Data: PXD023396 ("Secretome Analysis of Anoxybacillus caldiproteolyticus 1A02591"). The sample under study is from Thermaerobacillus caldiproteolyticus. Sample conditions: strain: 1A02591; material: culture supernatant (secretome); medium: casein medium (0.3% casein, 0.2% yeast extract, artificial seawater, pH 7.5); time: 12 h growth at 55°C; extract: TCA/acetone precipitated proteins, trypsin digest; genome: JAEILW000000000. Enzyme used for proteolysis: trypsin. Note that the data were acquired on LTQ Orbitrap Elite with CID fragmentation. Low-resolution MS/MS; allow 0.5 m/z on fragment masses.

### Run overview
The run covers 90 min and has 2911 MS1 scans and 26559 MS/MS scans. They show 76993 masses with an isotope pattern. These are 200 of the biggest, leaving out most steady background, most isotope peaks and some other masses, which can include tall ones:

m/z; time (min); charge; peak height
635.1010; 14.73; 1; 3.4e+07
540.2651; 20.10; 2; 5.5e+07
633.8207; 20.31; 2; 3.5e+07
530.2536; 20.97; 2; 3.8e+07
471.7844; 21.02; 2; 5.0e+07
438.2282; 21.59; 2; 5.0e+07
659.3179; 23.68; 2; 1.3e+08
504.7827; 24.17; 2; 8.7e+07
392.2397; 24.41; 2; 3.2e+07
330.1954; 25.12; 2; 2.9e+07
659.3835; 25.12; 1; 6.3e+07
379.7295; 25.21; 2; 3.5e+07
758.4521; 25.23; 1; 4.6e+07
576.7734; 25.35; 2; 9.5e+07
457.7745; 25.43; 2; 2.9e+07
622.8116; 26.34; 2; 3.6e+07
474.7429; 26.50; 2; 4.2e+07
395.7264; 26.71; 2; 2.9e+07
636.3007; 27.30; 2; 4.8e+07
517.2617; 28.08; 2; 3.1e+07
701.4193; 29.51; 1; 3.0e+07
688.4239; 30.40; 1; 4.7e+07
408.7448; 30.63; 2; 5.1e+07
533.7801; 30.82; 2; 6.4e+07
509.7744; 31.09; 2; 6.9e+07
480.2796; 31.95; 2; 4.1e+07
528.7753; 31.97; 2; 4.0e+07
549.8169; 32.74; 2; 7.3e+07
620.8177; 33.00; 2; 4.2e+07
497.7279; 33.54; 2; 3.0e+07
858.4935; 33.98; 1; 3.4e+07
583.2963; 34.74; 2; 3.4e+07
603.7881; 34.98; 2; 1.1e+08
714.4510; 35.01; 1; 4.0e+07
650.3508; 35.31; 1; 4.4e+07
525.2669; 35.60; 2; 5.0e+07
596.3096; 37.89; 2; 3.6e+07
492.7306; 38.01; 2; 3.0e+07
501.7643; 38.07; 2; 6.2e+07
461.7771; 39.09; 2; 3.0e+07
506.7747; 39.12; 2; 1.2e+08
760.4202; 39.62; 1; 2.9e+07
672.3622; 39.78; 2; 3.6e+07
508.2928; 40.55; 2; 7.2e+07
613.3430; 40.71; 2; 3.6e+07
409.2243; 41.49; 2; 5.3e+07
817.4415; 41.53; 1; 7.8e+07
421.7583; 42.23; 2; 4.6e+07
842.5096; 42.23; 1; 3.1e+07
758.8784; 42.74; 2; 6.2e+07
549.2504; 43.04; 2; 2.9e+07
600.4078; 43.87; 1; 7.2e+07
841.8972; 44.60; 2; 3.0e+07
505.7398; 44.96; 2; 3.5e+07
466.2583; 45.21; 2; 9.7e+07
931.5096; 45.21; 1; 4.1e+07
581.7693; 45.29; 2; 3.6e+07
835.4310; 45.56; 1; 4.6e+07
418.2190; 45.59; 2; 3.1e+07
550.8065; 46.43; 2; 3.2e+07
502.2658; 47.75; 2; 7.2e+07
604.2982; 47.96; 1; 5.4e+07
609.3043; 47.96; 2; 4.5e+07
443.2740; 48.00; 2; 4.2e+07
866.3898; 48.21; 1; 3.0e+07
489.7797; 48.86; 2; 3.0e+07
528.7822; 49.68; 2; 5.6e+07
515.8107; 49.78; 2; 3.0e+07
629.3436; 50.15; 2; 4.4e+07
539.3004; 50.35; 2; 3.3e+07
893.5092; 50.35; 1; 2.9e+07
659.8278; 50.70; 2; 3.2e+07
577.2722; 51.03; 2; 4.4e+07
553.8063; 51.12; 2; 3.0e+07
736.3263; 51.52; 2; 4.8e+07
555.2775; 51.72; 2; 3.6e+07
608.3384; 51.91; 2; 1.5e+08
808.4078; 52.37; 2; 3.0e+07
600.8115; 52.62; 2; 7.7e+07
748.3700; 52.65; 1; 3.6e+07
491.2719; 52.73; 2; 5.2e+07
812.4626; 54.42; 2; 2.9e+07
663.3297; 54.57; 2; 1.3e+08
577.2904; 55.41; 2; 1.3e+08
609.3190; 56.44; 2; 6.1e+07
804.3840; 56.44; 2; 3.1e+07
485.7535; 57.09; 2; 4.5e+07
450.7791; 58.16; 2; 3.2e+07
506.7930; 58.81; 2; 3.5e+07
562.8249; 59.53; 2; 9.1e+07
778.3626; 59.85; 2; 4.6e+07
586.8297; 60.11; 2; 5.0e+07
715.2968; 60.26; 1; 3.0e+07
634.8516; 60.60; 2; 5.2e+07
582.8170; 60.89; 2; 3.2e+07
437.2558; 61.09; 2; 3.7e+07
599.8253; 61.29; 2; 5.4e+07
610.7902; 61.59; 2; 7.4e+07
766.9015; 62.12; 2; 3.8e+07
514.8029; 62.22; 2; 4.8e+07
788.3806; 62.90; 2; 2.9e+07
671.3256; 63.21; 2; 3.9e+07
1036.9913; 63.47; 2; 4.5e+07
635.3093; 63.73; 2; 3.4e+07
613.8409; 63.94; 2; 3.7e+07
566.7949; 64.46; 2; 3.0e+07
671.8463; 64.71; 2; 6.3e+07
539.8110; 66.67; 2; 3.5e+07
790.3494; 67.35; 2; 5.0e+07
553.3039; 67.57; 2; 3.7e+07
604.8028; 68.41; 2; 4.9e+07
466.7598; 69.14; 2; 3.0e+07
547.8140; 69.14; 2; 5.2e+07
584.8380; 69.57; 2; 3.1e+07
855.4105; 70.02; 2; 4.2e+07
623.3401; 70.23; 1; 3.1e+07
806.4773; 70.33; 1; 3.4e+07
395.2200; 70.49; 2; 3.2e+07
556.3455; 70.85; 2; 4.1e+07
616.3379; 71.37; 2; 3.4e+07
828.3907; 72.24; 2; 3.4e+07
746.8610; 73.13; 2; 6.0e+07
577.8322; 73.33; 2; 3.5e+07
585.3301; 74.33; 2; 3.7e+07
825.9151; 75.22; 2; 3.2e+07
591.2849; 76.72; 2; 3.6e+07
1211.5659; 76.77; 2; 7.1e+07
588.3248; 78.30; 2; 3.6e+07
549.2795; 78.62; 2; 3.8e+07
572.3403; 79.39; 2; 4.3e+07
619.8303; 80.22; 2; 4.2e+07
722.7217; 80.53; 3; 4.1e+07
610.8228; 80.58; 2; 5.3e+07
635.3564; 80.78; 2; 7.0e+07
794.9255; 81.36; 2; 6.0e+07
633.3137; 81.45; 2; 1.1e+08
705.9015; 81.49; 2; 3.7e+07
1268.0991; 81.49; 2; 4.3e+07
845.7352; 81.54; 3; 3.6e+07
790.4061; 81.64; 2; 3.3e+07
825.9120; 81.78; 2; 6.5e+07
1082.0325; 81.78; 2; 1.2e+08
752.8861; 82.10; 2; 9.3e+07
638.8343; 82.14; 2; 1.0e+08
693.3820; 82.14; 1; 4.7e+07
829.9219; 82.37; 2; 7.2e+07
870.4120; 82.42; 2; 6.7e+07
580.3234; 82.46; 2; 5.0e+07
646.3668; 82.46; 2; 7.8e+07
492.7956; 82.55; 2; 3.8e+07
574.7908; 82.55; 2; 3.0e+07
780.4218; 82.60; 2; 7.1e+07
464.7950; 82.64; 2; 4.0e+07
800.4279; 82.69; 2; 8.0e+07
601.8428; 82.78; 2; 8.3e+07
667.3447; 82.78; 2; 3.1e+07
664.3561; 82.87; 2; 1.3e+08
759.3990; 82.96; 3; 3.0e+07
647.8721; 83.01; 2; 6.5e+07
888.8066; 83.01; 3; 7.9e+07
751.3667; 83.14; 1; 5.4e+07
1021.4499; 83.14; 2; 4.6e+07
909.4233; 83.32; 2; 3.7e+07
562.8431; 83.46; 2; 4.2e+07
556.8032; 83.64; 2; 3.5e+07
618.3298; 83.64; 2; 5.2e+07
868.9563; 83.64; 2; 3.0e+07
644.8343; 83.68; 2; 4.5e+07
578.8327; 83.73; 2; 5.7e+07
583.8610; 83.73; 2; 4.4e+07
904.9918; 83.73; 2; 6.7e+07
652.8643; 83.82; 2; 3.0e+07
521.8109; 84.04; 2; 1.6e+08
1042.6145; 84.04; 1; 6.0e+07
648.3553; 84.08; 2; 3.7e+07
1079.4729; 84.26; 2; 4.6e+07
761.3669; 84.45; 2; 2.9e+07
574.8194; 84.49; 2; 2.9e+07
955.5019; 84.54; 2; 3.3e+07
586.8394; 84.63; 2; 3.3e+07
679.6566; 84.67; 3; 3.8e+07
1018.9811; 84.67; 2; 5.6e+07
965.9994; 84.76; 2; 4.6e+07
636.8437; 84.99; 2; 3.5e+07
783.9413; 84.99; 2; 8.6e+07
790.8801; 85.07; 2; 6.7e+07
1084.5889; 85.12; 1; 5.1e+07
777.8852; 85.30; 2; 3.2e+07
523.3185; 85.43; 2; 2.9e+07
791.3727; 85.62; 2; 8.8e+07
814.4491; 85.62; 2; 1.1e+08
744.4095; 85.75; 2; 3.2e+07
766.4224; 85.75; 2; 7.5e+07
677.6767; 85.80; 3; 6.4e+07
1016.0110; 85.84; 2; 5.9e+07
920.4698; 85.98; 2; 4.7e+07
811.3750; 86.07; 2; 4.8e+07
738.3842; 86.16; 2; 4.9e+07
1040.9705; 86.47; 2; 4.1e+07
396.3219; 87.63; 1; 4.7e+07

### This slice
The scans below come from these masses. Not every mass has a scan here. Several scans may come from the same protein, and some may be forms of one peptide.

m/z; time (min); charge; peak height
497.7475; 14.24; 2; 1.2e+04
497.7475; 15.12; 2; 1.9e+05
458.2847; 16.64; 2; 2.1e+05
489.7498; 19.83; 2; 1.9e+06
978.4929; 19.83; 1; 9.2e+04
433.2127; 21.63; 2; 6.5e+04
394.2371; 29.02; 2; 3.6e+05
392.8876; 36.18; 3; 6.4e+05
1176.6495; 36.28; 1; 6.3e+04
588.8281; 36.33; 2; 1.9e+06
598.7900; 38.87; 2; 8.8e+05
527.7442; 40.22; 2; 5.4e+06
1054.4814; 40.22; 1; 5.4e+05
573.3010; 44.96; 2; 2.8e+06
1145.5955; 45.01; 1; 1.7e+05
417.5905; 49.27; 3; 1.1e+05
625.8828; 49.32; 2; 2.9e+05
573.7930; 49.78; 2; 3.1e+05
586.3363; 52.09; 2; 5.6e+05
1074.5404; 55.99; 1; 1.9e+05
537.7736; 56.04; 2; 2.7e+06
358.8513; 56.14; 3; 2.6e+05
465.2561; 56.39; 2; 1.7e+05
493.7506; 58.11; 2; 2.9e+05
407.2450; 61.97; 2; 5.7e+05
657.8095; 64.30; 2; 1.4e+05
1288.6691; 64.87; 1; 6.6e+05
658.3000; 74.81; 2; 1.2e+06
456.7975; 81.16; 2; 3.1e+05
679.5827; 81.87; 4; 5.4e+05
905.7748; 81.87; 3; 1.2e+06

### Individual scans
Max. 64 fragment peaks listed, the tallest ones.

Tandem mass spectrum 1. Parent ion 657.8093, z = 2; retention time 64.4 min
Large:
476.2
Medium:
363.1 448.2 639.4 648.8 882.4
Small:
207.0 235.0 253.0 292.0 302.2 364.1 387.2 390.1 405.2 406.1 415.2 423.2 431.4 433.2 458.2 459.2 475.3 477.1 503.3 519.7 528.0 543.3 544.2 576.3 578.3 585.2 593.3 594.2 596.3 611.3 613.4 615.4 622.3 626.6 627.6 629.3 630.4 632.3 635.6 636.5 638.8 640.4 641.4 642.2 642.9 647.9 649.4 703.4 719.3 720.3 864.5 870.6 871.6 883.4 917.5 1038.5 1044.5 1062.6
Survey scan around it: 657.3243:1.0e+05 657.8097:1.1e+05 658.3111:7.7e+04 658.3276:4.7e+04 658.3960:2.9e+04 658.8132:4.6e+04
Fragment ions: y(6) (719.3) | y(7) (882.4) | b(4) (433.2) | b(9) (1062.6) | y(2)-H2O (235.0) | b(4)-H2O (415.2) | b(5)-H2O (578.3) | b(9)-H2O (1044.5) | a(4) (405.2) | p-H2O++ (648.8) | y(6) iso1 (720.3) | y(7) iso1 (883.4)
Best candidate: EFGVYSELHPH, 99%

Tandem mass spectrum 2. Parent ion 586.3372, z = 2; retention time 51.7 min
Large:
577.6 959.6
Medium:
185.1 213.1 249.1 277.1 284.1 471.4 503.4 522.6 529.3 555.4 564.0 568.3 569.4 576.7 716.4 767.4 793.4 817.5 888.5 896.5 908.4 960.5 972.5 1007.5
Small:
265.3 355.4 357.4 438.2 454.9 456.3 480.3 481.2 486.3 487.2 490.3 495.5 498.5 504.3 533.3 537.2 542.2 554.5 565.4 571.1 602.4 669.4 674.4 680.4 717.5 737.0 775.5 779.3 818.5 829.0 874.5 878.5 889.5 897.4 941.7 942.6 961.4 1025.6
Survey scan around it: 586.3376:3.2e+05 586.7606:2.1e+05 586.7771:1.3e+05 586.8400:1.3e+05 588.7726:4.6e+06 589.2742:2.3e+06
Fragment ions: y(4) (503.4) | y(5) (602.4) | y(6) (716.4) | y(7) (817.5) | y(8) (888.5) | y(9) (959.6) | y(9)++ (480.3) | b(2) (213.1) | b(3) (284.1) | b(4) (355.4) | b(5) (456.3) | b(7) (669.4) | b(9) (896.5) | b(10) (1025.6) | y(4)-NH3 (486.3) | y(9)-H2O (941.7) | b(5)-H2O (438.2) | b(9)-H2O (878.5) | b(10)-H2O (1007.5) | a(2) (185.1) | p-H2O++ (577.6) | y(6) iso1 (717.5) | y(7) iso1 (818.5) | y(8) iso1 (889.5) | b(9) iso1 (897.4) | y(9) iso1 (960.5)
Best candidate: VIAATNVNLEK, 99%

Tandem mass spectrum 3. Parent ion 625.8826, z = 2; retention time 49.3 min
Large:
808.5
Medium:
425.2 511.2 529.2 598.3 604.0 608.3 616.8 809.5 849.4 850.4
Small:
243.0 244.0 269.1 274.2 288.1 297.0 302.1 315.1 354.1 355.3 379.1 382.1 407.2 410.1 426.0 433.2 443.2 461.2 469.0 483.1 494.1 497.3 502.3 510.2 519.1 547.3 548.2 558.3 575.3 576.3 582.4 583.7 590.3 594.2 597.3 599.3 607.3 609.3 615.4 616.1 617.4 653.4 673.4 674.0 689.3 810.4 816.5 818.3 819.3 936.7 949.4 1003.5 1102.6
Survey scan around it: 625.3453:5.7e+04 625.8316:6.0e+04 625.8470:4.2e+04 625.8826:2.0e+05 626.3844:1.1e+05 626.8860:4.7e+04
Fragment ions: y(2) (274.2) | y(5) (598.3) | y(7) (808.5) | b(4) (315.1) | b(5) (443.2) | b(7) (653.4) | b(4)-H2O (297.0) | b(5)-H2O (425.2) | p-H2O++ (616.8) | b(5)-H2O iso1 (426.0) | y(7) iso1 (809.5)
Best candidate: VGGTKPIPINVR, 99%

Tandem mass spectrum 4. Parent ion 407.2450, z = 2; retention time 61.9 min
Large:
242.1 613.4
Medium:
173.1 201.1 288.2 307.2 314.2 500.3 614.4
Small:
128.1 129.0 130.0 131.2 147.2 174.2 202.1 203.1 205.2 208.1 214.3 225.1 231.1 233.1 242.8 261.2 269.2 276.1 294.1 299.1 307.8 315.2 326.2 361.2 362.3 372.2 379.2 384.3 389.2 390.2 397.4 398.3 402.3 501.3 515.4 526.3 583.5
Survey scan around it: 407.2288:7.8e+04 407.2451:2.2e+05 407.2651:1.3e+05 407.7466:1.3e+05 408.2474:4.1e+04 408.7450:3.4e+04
Fragment ions: y(2) (288.2) | y(4) (500.3) | y(5) (613.4) | y(5)++ (307.2) | b(2) (201.1) | b(3) (314.2) | b(5) (526.3) | a(2) (173.1) | p-H2O++ (398.3) | y(4) iso1 (501.3) | y(5) iso1 (614.4)
Best candidate: TVLPDIR, 80%; else other, 20%

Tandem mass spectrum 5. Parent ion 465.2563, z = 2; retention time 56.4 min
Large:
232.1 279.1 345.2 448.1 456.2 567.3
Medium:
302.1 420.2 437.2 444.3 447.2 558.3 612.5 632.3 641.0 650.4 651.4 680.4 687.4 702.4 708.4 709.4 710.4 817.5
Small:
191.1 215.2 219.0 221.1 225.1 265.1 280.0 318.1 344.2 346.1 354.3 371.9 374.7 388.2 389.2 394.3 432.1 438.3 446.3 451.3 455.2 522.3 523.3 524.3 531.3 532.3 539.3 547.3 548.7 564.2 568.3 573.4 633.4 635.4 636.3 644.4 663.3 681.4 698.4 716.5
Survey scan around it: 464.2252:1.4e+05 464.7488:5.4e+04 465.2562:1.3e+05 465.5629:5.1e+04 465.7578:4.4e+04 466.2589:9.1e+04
Fragment ions: y(2) (232.1) | y(3) (345.2) | y(4) (444.3) | y(5) (558.3) | y(6) (687.4) | b(6) (698.4) | b(2)-H2O (225.1) | b(3)-H2O (354.3) | b(5)-H2O (567.3) | b(6)-H2O (680.4) | p-H2O++ (456.2)
Best candidate: ELENVLGR, 85%; else other, 15%

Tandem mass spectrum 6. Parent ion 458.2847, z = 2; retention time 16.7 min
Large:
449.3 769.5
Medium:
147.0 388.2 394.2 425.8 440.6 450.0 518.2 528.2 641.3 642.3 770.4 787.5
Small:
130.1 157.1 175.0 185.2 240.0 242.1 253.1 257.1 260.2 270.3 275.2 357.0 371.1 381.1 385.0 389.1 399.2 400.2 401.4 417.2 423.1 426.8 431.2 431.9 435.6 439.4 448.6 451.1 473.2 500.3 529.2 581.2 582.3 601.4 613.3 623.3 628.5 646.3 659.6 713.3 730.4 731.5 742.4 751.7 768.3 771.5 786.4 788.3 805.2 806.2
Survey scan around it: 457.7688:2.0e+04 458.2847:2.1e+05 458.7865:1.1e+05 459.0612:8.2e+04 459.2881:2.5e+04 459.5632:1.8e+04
Fragment ions: y(1) (147.0) | y(2) (275.2) | y(3) (388.2) | b(3) (399.2) | b(4) (528.2) | b(5) (641.3) | b(6) (769.5) | y(1)-NH3 (130.1) | y(2)-H2O (257.1) | b(2)-NH3 (253.1) | b(3)-H2O (381.1) | a(2) (242.1) | a(5) (613.3) | p-H2O++ (449.3) | p-NH3++ (450.0) | y(3) iso1 (389.1) | b(4) iso1 (529.2) | b(5) iso1 (642.3) | b(6) iso1 (770.4)
Best candidate: LREEIKK, 55%; else IREEIKK, 35%

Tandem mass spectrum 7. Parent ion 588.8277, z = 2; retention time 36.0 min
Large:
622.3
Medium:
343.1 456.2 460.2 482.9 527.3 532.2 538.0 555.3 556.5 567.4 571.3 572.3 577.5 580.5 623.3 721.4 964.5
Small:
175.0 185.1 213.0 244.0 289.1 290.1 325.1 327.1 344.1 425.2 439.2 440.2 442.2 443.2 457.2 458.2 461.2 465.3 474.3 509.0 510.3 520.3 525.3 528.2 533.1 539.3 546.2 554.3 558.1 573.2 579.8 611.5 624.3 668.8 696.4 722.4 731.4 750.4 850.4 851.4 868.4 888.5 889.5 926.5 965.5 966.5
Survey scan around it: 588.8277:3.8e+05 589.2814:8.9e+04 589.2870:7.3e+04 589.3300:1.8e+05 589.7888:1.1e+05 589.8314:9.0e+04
Fragment ions: y(1) (175.0) | y(2) (289.1) | y(4) (525.3) | y(5) (622.3) | y(6) (721.4) | y(7) (850.4) | y(8) (964.5) | y(8)++ (482.9) | y(9)++ (532.2) | b(2) (213.0) | b(3) (327.1) | b(4) (456.2) | b(5) (555.3) | b(8) (888.5) | b(4)-NH3 (439.2) | a(2) (185.1) | a(5) (527.3) | b(4) iso1 (457.2) | b(5) iso1 (556.5) | y(5) iso1 (623.3) | y(6) iso1 (722.4) | y(7) iso1 (851.4) | b(8) iso1 (889.5) | y(8) iso1 (965.5)
Best candidate: IVNEVPHVNR, 99%

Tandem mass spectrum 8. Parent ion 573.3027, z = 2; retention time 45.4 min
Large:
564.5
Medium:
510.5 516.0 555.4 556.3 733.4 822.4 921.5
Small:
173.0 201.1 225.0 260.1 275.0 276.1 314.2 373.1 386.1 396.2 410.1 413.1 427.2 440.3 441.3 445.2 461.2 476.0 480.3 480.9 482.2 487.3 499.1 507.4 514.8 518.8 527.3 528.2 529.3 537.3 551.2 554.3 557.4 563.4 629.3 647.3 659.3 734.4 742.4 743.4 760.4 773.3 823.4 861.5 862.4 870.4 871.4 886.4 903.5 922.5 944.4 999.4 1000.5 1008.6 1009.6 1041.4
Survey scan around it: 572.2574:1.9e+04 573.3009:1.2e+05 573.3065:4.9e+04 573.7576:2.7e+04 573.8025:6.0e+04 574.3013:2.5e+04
Fragment ions: y(2) (260.1) | y(3) (373.1) | y(6) (659.3) | y(7) (822.4) | y(8) (921.5) | y(9) (1008.6) | b(2) (225.0) | b(4) (487.3) | b(7) (773.3) | b(8) (886.4) | b(9) (999.4) | y(8)-H2O (903.5) | p-H2O++ (564.5) | y(7) iso1 (823.4) | y(8) iso1 (922.5) | b(9) iso1 (1000.5) | y(9) iso1 (1009.6)
Best candidate: HSVYGNDILK, 99%

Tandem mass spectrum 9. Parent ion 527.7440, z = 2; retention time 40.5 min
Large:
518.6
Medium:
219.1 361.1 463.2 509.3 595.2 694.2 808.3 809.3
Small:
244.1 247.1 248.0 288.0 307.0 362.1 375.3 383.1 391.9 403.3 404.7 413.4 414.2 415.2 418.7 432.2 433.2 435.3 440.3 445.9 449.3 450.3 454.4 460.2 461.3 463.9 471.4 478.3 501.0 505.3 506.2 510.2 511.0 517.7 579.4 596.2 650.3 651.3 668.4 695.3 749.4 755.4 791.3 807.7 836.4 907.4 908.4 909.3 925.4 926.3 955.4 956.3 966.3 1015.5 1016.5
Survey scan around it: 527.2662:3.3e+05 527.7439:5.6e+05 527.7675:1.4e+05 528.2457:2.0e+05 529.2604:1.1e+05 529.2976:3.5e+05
Fragment ions: y(2) (307.0) | y(3) (435.3) | y(4) (595.2) | y(5) (694.2) | y(6) (808.3) | y(6)++ (404.7) | y(7) (955.4) | y(7)++ (478.3) | b(2) (247.1) | b(3) (361.1) | b(4) (460.2) | b(7) (908.4) | y(6)-NH3 (791.3) | a(2) (219.1) | a(4) (432.2) | p-H2O++ (518.6) | b(3) iso1 (362.1) | b(4) iso1 (461.3) | y(4) iso1 (596.2) | y(5) iso1 (695.3) | y(6) iso1 (809.3) | b(7) iso1 (909.3) | y(7) iso1 (956.3)
Best candidate: VFNVC(+57.02)QC(+57.02)K, 99%

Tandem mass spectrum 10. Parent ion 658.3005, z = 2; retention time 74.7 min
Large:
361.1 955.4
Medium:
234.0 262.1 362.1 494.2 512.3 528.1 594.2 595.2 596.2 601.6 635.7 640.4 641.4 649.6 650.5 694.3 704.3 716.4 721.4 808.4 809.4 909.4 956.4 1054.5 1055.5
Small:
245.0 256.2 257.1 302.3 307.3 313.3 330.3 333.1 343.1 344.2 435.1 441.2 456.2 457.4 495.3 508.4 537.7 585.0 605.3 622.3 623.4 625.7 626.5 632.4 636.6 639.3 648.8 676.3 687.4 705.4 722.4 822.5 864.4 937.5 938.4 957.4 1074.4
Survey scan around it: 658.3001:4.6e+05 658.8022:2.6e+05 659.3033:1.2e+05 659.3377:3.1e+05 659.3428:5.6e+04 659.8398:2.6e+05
Against scan 9, this peptide measures about 261.11 Da heavier. Shared peaks include that scan's y(2), y(3), y(4), y(5), y(6) and y(7). Moved by the same mass: that scan's b(2) to 508.4 (b(4) here), b(3) to 622.3 (b(5) here), b(4) to 721.4 (b(6) here).
Fragment ions: y(2) (307.3) | y(3) (435.1) | y(4) (595.2) | y(5) (694.3) | y(6) (808.4) | y(7) (955.4) | y(8) (1054.5) | y(8)++ (528.1) | y(9)++ (601.6) | b(2) (262.1) | b(3) (361.1) | b(4) (508.4) | b(5) (622.3) | b(6) (721.4) | b(2)-NH3 (245.0) | b(3)-H2O (343.1) | b(5)-NH3 (605.3) | b(6)-NH3 (704.3) | b(7)-NH3 (864.4) | a(2) (234.0) | a(3) (333.1) | p-H2O++ (649.6) | b(3) iso1 (362.1) | y(4) iso1 (596.2) | b(6)-NH3 iso1 (705.4) | b(6) iso1 (722.4) | y(6) iso1 (809.4) | y(7) iso1 (956.4) | y(8) iso1 (1055.5)
Best candidate: NFVFNVC(+57.02)QC(+57.02)K, 99%

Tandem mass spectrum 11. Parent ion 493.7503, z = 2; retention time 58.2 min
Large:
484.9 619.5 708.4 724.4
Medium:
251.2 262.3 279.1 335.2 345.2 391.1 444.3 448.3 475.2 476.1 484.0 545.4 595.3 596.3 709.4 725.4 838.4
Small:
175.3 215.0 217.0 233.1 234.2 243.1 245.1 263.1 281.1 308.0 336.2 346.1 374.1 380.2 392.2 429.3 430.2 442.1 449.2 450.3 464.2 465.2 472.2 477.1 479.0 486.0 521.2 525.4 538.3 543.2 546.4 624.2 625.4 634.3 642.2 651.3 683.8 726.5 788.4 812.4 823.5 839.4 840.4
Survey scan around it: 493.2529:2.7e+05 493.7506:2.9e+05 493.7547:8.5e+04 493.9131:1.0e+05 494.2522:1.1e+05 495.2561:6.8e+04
Fragment ions: y(3) (345.2) | y(4) (444.3) | y(5) (545.4) | y(6) (708.4) | y(7) (823.5) | b(2) (279.1) | b(3) (442.1) | b(4) (543.2) | b(5) (642.2) | b(7) (812.4) | b(5)-H2O (624.2) | a(2) (251.2) | p-H2O++ (484.9) | y(5) iso1 (546.4) | b(5)-H2O iso1 (625.4) | y(6) iso1 (709.4)
Best candidate: YDYTVGIR, 99%

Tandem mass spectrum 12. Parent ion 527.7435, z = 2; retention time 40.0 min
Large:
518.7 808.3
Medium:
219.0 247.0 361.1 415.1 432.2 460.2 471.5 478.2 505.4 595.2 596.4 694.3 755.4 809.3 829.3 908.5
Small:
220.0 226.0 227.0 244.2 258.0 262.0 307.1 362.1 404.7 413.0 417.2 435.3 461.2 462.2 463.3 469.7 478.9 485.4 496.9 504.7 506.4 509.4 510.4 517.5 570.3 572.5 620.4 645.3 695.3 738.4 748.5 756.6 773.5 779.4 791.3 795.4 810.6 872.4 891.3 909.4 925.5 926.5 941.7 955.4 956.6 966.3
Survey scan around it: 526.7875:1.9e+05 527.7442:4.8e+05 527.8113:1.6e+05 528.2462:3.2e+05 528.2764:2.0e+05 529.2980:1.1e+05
The same precursor as scan 9. Recurring here: scan 9's b(7), y(2), y(3), y(4), y(5), y(6), y(7) and y(7)++.
Fragment ions: y(2) (307.1) | y(3) (435.3) | y(4) (595.2) | y(5) (694.3) | y(6) (808.3) | y(7) (955.4) | y(7)++ (478.2) | b(2) (247.0) | b(3) (361.1) | b(4) (460.2) | b(5) (620.4) | b(7) (908.5) | y(3)-H2O (417.2) | y(6)-NH3 (791.3) | b(7)-NH3 (891.3) | a(2) (219.0) | a(4) (432.2) | p-H2O++ (518.7) | b(3) iso1 (362.1) | b(4) iso1 (461.2) | y(4) iso1 (596.4) | y(5) iso1 (695.3) | y(6) iso1 (809.3) | b(7) iso1 (909.4)
Best candidate: VFNVC(+57.02)QC(+57.02)K, 99%

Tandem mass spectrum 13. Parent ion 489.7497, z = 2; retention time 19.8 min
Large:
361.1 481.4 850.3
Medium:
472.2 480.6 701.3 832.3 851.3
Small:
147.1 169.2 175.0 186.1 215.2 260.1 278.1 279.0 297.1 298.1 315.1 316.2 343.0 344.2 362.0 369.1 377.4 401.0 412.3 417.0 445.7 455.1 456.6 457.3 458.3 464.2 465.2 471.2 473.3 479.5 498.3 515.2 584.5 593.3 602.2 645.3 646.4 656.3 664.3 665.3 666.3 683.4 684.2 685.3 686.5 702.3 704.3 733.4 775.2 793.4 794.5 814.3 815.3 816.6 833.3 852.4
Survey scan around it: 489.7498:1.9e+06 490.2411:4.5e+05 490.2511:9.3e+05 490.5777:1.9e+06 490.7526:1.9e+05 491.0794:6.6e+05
Fragment ions: y(1) (147.1) | y(2) (278.1) | y(4) (464.2) | y(5) (593.3) | y(6) (664.3) | y(7) (793.4) | y(8) (850.3) | b(5) (515.2) | b(7) (701.3) | b(8) (832.3) | b(3)-NH3 (298.1) | b(7)-NH3 (684.2) | b(8)-H2O (814.3) | b(8)-NH3 (815.3) | p-H2O++ (480.6) | y(6) iso1 (665.3) | b(7) iso1 (702.3) | y(7) iso1 (794.5) | y(8) iso1 (851.3)
Best candidate: KGEAESVMK, 99%

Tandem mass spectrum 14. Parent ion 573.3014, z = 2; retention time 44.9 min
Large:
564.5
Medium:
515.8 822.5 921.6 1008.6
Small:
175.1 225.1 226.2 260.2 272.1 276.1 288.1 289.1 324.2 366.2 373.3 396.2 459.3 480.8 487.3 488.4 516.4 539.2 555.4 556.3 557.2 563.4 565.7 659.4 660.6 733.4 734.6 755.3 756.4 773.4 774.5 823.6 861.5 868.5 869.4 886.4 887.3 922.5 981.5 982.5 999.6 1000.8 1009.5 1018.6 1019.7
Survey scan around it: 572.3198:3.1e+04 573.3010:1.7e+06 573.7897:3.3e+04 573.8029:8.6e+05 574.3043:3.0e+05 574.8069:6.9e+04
Same precursor as scan 8. The peaks in common include scan 8's b(8), b(9), y(2), y(3), y(6), y(7), y(8) and y(9).
Fragment ions: y(2) (260.2) | y(3) (373.3) | y(6) (659.4) | y(7) (822.5) | y(8) (921.6) | y(9) (1008.6) | b(2) (225.1) | b(3) (324.2) | b(4) (487.3) | b(7) (773.4) | b(8) (886.4) | b(9) (999.6) | b(7)-H2O (755.3) | b(9)-H2O (981.5) | p-H2O++ (564.5) | b(7)-H2O iso1 (756.4) | b(7) iso1 (774.5) | y(7) iso1 (823.6) | b(8) iso1 (887.3) | y(8) iso1 (922.5) | b(9) iso1 (1000.8) | y(9) iso1 (1009.5)
Best candidate: HSVYGNDILK, 99%

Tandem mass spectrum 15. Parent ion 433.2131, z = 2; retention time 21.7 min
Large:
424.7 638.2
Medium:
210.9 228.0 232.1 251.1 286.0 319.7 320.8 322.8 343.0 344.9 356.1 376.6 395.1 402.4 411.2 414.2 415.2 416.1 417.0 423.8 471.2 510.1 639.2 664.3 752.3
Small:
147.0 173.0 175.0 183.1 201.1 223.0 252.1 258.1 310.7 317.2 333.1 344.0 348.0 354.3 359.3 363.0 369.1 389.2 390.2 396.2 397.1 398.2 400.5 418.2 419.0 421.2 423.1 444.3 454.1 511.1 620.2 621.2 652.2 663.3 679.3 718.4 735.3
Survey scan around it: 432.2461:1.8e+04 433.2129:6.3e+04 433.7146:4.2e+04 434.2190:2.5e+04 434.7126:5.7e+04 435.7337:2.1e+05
Fragment ions: y(1) (175.0) | y(2) (232.1) | y(3) (395.1) | y(4) (510.1) | y(5) (638.2) | y(5)++ (319.7) | y(6) (752.3) | y(6)++ (376.6) | b(2) (228.0) | b(3) (356.1) | b(4) (471.2) | y(5)-H2O (620.2) | y(5)-NH3 (621.2) | y(6)-NH3 (735.3) | b(4)-NH3 (454.1) | a(6) (663.3) | p-H2O++ (423.8) | y(3) iso1 (396.2) | y(4) iso1 (511.1) | y(5) iso1 (639.2)
Best candidate: LNQDYGR, 99%

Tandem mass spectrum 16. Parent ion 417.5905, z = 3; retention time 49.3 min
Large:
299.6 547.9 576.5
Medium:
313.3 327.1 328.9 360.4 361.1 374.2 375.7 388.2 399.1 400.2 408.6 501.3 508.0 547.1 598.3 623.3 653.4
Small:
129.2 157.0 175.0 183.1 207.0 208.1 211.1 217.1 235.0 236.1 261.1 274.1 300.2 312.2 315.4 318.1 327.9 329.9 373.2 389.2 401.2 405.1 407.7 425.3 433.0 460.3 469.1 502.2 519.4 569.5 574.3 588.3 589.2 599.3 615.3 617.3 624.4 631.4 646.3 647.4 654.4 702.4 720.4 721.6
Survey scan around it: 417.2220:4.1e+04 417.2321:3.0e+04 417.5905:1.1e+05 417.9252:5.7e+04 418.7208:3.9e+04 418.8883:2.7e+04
Same neutral mass as scan 3, at another charge and at about the same time. The peaks in common include that scan's b(7), y(2) and y(5).
Fragment ions: y(1) (175.0) | y(2) (274.1) | y(3) (388.2) | y(4) (501.3) | y(5) (598.3) | y(5)++ (299.6) | y(8)+++ (313.3) | y(9)++ (519.4) | y(10)++ (547.9) | y(11)++ (576.5) | b(7) (653.4) | b(7)++ (327.1) | b(8)++ (375.7) | a(2) (129.2) | y(3) iso1 (389.2) | y(5) iso1 (599.3) | b(7) iso1 (654.4)
Best candidate: VGGTKPIPINVR, 99%

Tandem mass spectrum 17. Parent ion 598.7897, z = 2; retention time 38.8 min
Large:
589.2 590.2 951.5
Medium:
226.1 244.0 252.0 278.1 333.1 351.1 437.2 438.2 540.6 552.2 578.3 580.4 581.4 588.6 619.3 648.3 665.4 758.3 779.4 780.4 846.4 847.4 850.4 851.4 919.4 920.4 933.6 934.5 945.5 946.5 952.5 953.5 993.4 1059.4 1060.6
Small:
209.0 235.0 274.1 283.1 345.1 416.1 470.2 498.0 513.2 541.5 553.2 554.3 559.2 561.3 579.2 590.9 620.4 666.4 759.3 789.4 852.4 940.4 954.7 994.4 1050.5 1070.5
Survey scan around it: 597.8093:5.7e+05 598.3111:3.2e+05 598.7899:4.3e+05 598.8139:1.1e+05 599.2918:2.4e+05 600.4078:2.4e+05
Fragment ions: y(2) (278.1) | y(5) (619.3) | y(7) (789.4) | y(8) (846.4) | y(9) (945.5) | y(10) (1059.4) | b(2) (252.0) | b(3) (351.1) | b(6) (578.3) | b(9) (919.4) | b(10) (1050.5) | b(2)-NH3 (235.0) | b(3)-H2O (333.1) | b(6)-NH3 (561.3) | a(5) (437.2) | b(6) iso1 (579.2) | y(5) iso1 (620.4) | y(8) iso1 (847.4) | b(9) iso1 (920.4) | y(9) iso1 (946.5)
Best candidate: HNVGGLPEDMK, 99%

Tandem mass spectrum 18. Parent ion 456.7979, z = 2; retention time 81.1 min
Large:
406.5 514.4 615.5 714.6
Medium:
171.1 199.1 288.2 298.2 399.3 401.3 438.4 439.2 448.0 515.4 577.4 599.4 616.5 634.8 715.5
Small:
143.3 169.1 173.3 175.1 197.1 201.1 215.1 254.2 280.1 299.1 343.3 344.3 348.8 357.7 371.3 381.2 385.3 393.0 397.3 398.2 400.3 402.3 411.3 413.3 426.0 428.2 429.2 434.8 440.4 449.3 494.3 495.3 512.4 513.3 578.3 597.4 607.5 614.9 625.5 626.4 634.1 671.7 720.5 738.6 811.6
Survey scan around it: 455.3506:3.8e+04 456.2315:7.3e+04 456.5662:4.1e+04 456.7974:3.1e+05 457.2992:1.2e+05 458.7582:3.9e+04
Fragment ions: y(1) (175.1) | y(2) (288.2) | y(3) (401.3) | y(4) (514.4) | y(5) (615.5) | y(6) (714.6) | y(6)++ (357.7) | y(7) (811.6) | y(7)++ (406.5) | b(2) (199.1) | b(3) (298.2) | b(4) (399.3) | b(5) (512.4) | b(6) (625.5) | b(7) (738.6) | y(7)-H2O++ (397.3) | b(3)-H2O (280.1) | b(4)-H2O (381.2) | b(5)-H2O (494.3) | b(6)-H2O (607.5) | b(7)-H2O (720.5) | a(2) (171.1) | p-H2O++ (448.0) | b(4) iso1 (400.3) | y(3) iso1 (402.3) | b(5)-H2O iso1 (495.3) | b(5) iso1 (513.3) | y(4) iso1 (515.4) | y(5) iso1 (616.5) | b(6) iso1 (626.4) | y(6) iso1 (715.5)
Best candidate: TPVTILLR, 99%

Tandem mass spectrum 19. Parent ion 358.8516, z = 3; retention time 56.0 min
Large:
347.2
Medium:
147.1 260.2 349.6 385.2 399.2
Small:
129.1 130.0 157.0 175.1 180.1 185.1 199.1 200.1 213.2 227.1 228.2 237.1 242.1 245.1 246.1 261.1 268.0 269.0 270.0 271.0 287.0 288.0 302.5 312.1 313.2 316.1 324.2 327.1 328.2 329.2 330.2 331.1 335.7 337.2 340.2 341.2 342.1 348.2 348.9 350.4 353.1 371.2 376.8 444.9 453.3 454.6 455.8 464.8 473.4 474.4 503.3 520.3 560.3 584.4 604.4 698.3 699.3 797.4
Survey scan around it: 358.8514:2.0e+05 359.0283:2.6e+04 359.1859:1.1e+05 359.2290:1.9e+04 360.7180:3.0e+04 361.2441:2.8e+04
Fragment ions: y(1) (147.1) | y(2) (260.2) | y(5)++ (302.5) | y(6)++ (371.2) | y(7)++ (444.9) | y(1)-H2O (129.1) | y(3)-H2O (341.2) | b(4)-H2O (453.3) | b(6)-H2O (698.3) | b(6)-H2O++ (349.6) | b(7)-H2O (797.4) | b(7)-H2O++ (399.2) | b(6)-H2O iso1 (699.3)
Best candidate: EGFHMNVIK, 99%

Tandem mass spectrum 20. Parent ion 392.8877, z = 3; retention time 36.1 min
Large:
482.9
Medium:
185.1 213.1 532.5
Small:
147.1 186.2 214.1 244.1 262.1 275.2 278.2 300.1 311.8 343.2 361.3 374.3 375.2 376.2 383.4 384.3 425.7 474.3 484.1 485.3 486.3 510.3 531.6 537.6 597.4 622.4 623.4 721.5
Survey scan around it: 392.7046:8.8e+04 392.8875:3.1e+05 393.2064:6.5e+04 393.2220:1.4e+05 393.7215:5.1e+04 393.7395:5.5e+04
Same neutral mass as scan 7, at another charge and at about the same time. Recurring here: scan 7's b(2), y(5), y(8)++ and y(9)++.
Fragment ions: y(5) (622.4) | y(6)++ (361.3) | y(7)++ (425.7) | y(8)++ (482.9) | y(9)++ (532.5) | b(2) (213.1) | a(2) (185.1) | y(5) iso1 (623.4)
Best candidate: IVNEVPHVNR, 99%

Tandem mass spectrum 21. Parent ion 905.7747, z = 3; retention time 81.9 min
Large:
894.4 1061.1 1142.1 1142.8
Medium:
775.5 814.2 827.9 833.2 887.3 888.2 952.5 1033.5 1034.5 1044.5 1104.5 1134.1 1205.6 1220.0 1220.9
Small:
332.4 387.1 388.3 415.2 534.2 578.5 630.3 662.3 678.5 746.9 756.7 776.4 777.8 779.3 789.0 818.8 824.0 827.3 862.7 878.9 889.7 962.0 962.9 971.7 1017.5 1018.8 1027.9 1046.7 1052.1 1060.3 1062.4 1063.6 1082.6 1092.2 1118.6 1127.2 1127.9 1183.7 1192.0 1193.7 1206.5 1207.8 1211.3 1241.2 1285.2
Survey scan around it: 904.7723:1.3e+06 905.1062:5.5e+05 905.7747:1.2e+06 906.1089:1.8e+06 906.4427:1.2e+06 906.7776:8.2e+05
Fragment ions: y(5) (534.2) | y(6) (662.3) | y(7) (775.5) | y(9) (1033.5) | y(10) (1104.5) | y(11) (1205.6) | y(14)++ (779.3) | y(15)++ (827.9) | y(17)++ (952.5) | y(20)++ (1142.1) | y(22)++ (1220.0) | b(9) (1062.4) | b(20)++ (1127.2) | b(4)-H2O (415.2) | b(9)-H2O (1044.5) | b(13)-H2O++ (746.9) | b(15)-H2O++ (833.2) | b(17)-H2O++ (962.0) | b(19)-H2O++ (1082.6) | y(7) iso1 (776.4) | y(11) iso1 (1206.5)
Best candidate: EFGVYSELHPHTITAEEIQAMNAK, 99%

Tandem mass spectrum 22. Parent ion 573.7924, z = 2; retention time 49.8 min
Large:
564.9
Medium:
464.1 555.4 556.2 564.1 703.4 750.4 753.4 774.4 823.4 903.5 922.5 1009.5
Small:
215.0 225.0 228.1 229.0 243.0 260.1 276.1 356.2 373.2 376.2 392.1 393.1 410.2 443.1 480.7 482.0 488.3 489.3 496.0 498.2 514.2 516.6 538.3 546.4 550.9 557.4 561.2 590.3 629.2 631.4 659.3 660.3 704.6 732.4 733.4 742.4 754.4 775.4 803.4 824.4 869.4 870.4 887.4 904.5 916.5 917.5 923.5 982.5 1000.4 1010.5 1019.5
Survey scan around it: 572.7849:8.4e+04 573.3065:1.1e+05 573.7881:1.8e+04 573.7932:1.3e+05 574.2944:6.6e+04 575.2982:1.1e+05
Against scan 8, the neutral mass is about 0.98 Da heavier. The peaks in common include that scan's b(2), y(2) and y(3).
Fragment ions: y(2) (260.1) | y(3) (373.2) | y(4) (488.3) | y(6) (660.3) | y(7) (823.4) | y(8) (922.5) | y(9) (1009.5) | b(2) (225.0) | b(6) (659.3) | b(7) (774.4) | b(8) (887.4) | b(9) (1000.4) | b(8)-H2O (869.4) | b(8)-NH3 (870.4) | b(9)-H2O (982.5) | p-H2O++ (564.9) | y(4) iso1 (489.3) | b(7) iso1 (775.4) | y(7) iso1 (824.4) | y(8) iso1 (923.5) | y(9) iso1 (1010.5)
Best candidate: HSVYGN(+0.98)DILK, 95%

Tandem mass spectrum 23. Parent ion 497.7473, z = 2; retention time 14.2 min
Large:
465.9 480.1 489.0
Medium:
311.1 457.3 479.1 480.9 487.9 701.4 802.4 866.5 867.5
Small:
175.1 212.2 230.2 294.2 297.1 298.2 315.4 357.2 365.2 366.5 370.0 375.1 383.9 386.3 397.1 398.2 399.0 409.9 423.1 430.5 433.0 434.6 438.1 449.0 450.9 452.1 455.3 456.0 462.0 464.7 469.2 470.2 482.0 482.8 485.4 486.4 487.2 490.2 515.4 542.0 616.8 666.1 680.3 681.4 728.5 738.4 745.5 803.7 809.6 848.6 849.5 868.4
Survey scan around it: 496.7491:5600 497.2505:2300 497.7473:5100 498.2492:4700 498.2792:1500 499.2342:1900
Relative to scan 13, the neutral mass is about 16.00 Da heavier. Recurring here: scan 13's b(5) and b(7). Shifted by that mass: that scan's y(2) to 294.2, y(4) to 480.1, y(6) to 680.3, y(8) to 866.5.
Fragment ions: y(2) (294.2) | y(4) (480.1) | y(6) (680.3) | y(8) (866.5) | b(4) (386.3) | b(5) (515.4) | b(7) (701.4) | b(3)-H2O (297.1) | p-H2O++ (489.0) | y(8) iso1 (867.5)
Best candidate: KGEAESVM(+15.99)K, 99%

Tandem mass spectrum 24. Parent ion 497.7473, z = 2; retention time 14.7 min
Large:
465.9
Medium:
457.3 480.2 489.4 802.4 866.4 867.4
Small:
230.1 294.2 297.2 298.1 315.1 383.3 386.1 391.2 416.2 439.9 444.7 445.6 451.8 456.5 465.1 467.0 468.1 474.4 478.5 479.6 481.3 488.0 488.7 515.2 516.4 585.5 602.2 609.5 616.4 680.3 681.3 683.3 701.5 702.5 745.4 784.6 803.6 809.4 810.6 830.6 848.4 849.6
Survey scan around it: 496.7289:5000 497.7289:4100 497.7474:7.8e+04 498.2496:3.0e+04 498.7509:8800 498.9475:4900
Same precursor as scan 23. Shared peaks include scan 23's b(5), b(7), y(2), y(4), y(6) and y(8).
Fragment ions: y(2) (294.2) | y(4) (480.2) | y(6) (680.3) | y(7) (809.4) | y(8) (866.4) | b(5) (515.2) | b(7) (701.5) | p-H2O++ (488.7) | y(4) iso1 (481.3) | b(5) iso1 (516.4) | y(6) iso1 (681.3) | b(7) iso1 (702.5) | y(7) iso1 (810.6) | y(8) iso1 (867.4)
Best candidate: KGEAESVM(+15.99)K, 99%

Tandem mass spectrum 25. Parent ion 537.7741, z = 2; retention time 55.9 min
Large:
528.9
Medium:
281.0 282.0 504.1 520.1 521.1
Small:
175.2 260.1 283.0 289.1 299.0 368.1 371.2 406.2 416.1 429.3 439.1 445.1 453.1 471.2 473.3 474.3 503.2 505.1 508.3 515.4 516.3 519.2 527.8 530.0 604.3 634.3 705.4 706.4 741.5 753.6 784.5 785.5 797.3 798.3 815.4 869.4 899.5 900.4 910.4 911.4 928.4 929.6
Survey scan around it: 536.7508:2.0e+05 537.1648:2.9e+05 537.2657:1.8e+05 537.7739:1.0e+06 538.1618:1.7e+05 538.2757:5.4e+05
Fragment ions: y(5) (604.3) | y(6) (741.5) | y(6)++ (371.2) | b(7)-H2O (797.3) | b(8)-H2O (910.4) | p-H2O++ (528.9)
Best candidate: EGFHMNVIK, 95%

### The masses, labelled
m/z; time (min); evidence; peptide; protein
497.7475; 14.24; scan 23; KGEAESVM(+15.99)K; guaA
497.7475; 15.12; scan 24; KGEAESVM(+15.99)K; guaA
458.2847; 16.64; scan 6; LREEIKK (I or L uncertain); guaA
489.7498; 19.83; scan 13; KGEAESVMK; guaA
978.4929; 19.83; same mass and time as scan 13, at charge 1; KGEAESVMK; guaA
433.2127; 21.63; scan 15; LNQDYGR; PAS domain S-box-containing protein (A0A7V9Z3S1)
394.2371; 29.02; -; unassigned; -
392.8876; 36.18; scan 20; IVNEVPHVNR; guaA
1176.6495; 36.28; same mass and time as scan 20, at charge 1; IVNEVPHVNR; guaA
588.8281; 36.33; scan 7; IVNEVPHVNR; guaA
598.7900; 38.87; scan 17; HNVGGLPEDMK; guaA
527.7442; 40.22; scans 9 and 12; VFNVC(+57.02)QC(+57.02)K; guaA
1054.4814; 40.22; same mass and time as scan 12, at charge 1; VFNVC(+57.02)QC(+57.02)K; guaA
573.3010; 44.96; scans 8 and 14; HSVYGNDILK; guaA
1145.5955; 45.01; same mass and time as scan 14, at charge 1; HSVYGNDILK; guaA
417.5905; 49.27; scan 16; VGGTKPIPINVR; PAS domain S-box-containing protein (A0A7V9Z3S1)
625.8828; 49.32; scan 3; VGGTKPIPINVR; PAS domain S-box-containing protein (A0A7V9Z3S1)
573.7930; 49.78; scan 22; HSVYGN(+0.98)DILK; guaA
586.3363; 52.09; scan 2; VIAATNVNLEK; PAS domain S-box-containing protein (A0A7V9Z3S1)
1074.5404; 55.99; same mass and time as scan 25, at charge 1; EGFHMNVIK; guaA
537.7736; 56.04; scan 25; EGFHMNVIK; guaA
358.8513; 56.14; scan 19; EGFHMNVIK; guaA
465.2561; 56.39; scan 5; ELENVLGR; PAS domain S-box-containing protein (A0A7V9Z3S1)
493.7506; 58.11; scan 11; YDYTVGIR; guaA
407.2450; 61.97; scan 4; TVLPDIR (uncertain); guaA, if the peptide is right
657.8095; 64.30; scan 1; EFGVYSELHPH; guaA
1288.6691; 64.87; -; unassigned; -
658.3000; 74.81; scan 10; NFVFNVC(+57.02)QC(+57.02)K; guaA
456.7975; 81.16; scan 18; TPVTILLR; PAS domain S-box-containing protein (A0A7V9Z3S1)
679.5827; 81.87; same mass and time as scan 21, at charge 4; EFGVYSELHPHTITAEEIQAMNAK; guaA
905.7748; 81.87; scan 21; EFGVYSELHPHTITAEEIQAMNAK; guaA

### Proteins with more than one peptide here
- Scans 1, 6, 7, 8, 9, 10, 11, 12, 13, 14, 17, 19, 20, 21, 22, 23, 24 and 25: 11 peptides of GMP synthase [glutamine-hydrolyzing] (guaA, A0A7V9ZA55, Thermaerobacillus caldiproteolyticus). These scans cover residues 27-50, 176-195, 257-265, 269-277, 346-356, 418-424, 453-460 and 487-496 of its 512 residues. Scan 4 may belong here too.
- Scans 2, 3, 5, 15, 16 and 18: 5 peptides of PAS domain S-box-containing protein (HNR31_000142, A0A7V9Z3S1, Thermaerobacillus caldiproteolyticus). These scans cover residues 388-395, 493-515, 558-564 and 588-595 of its 690 residues.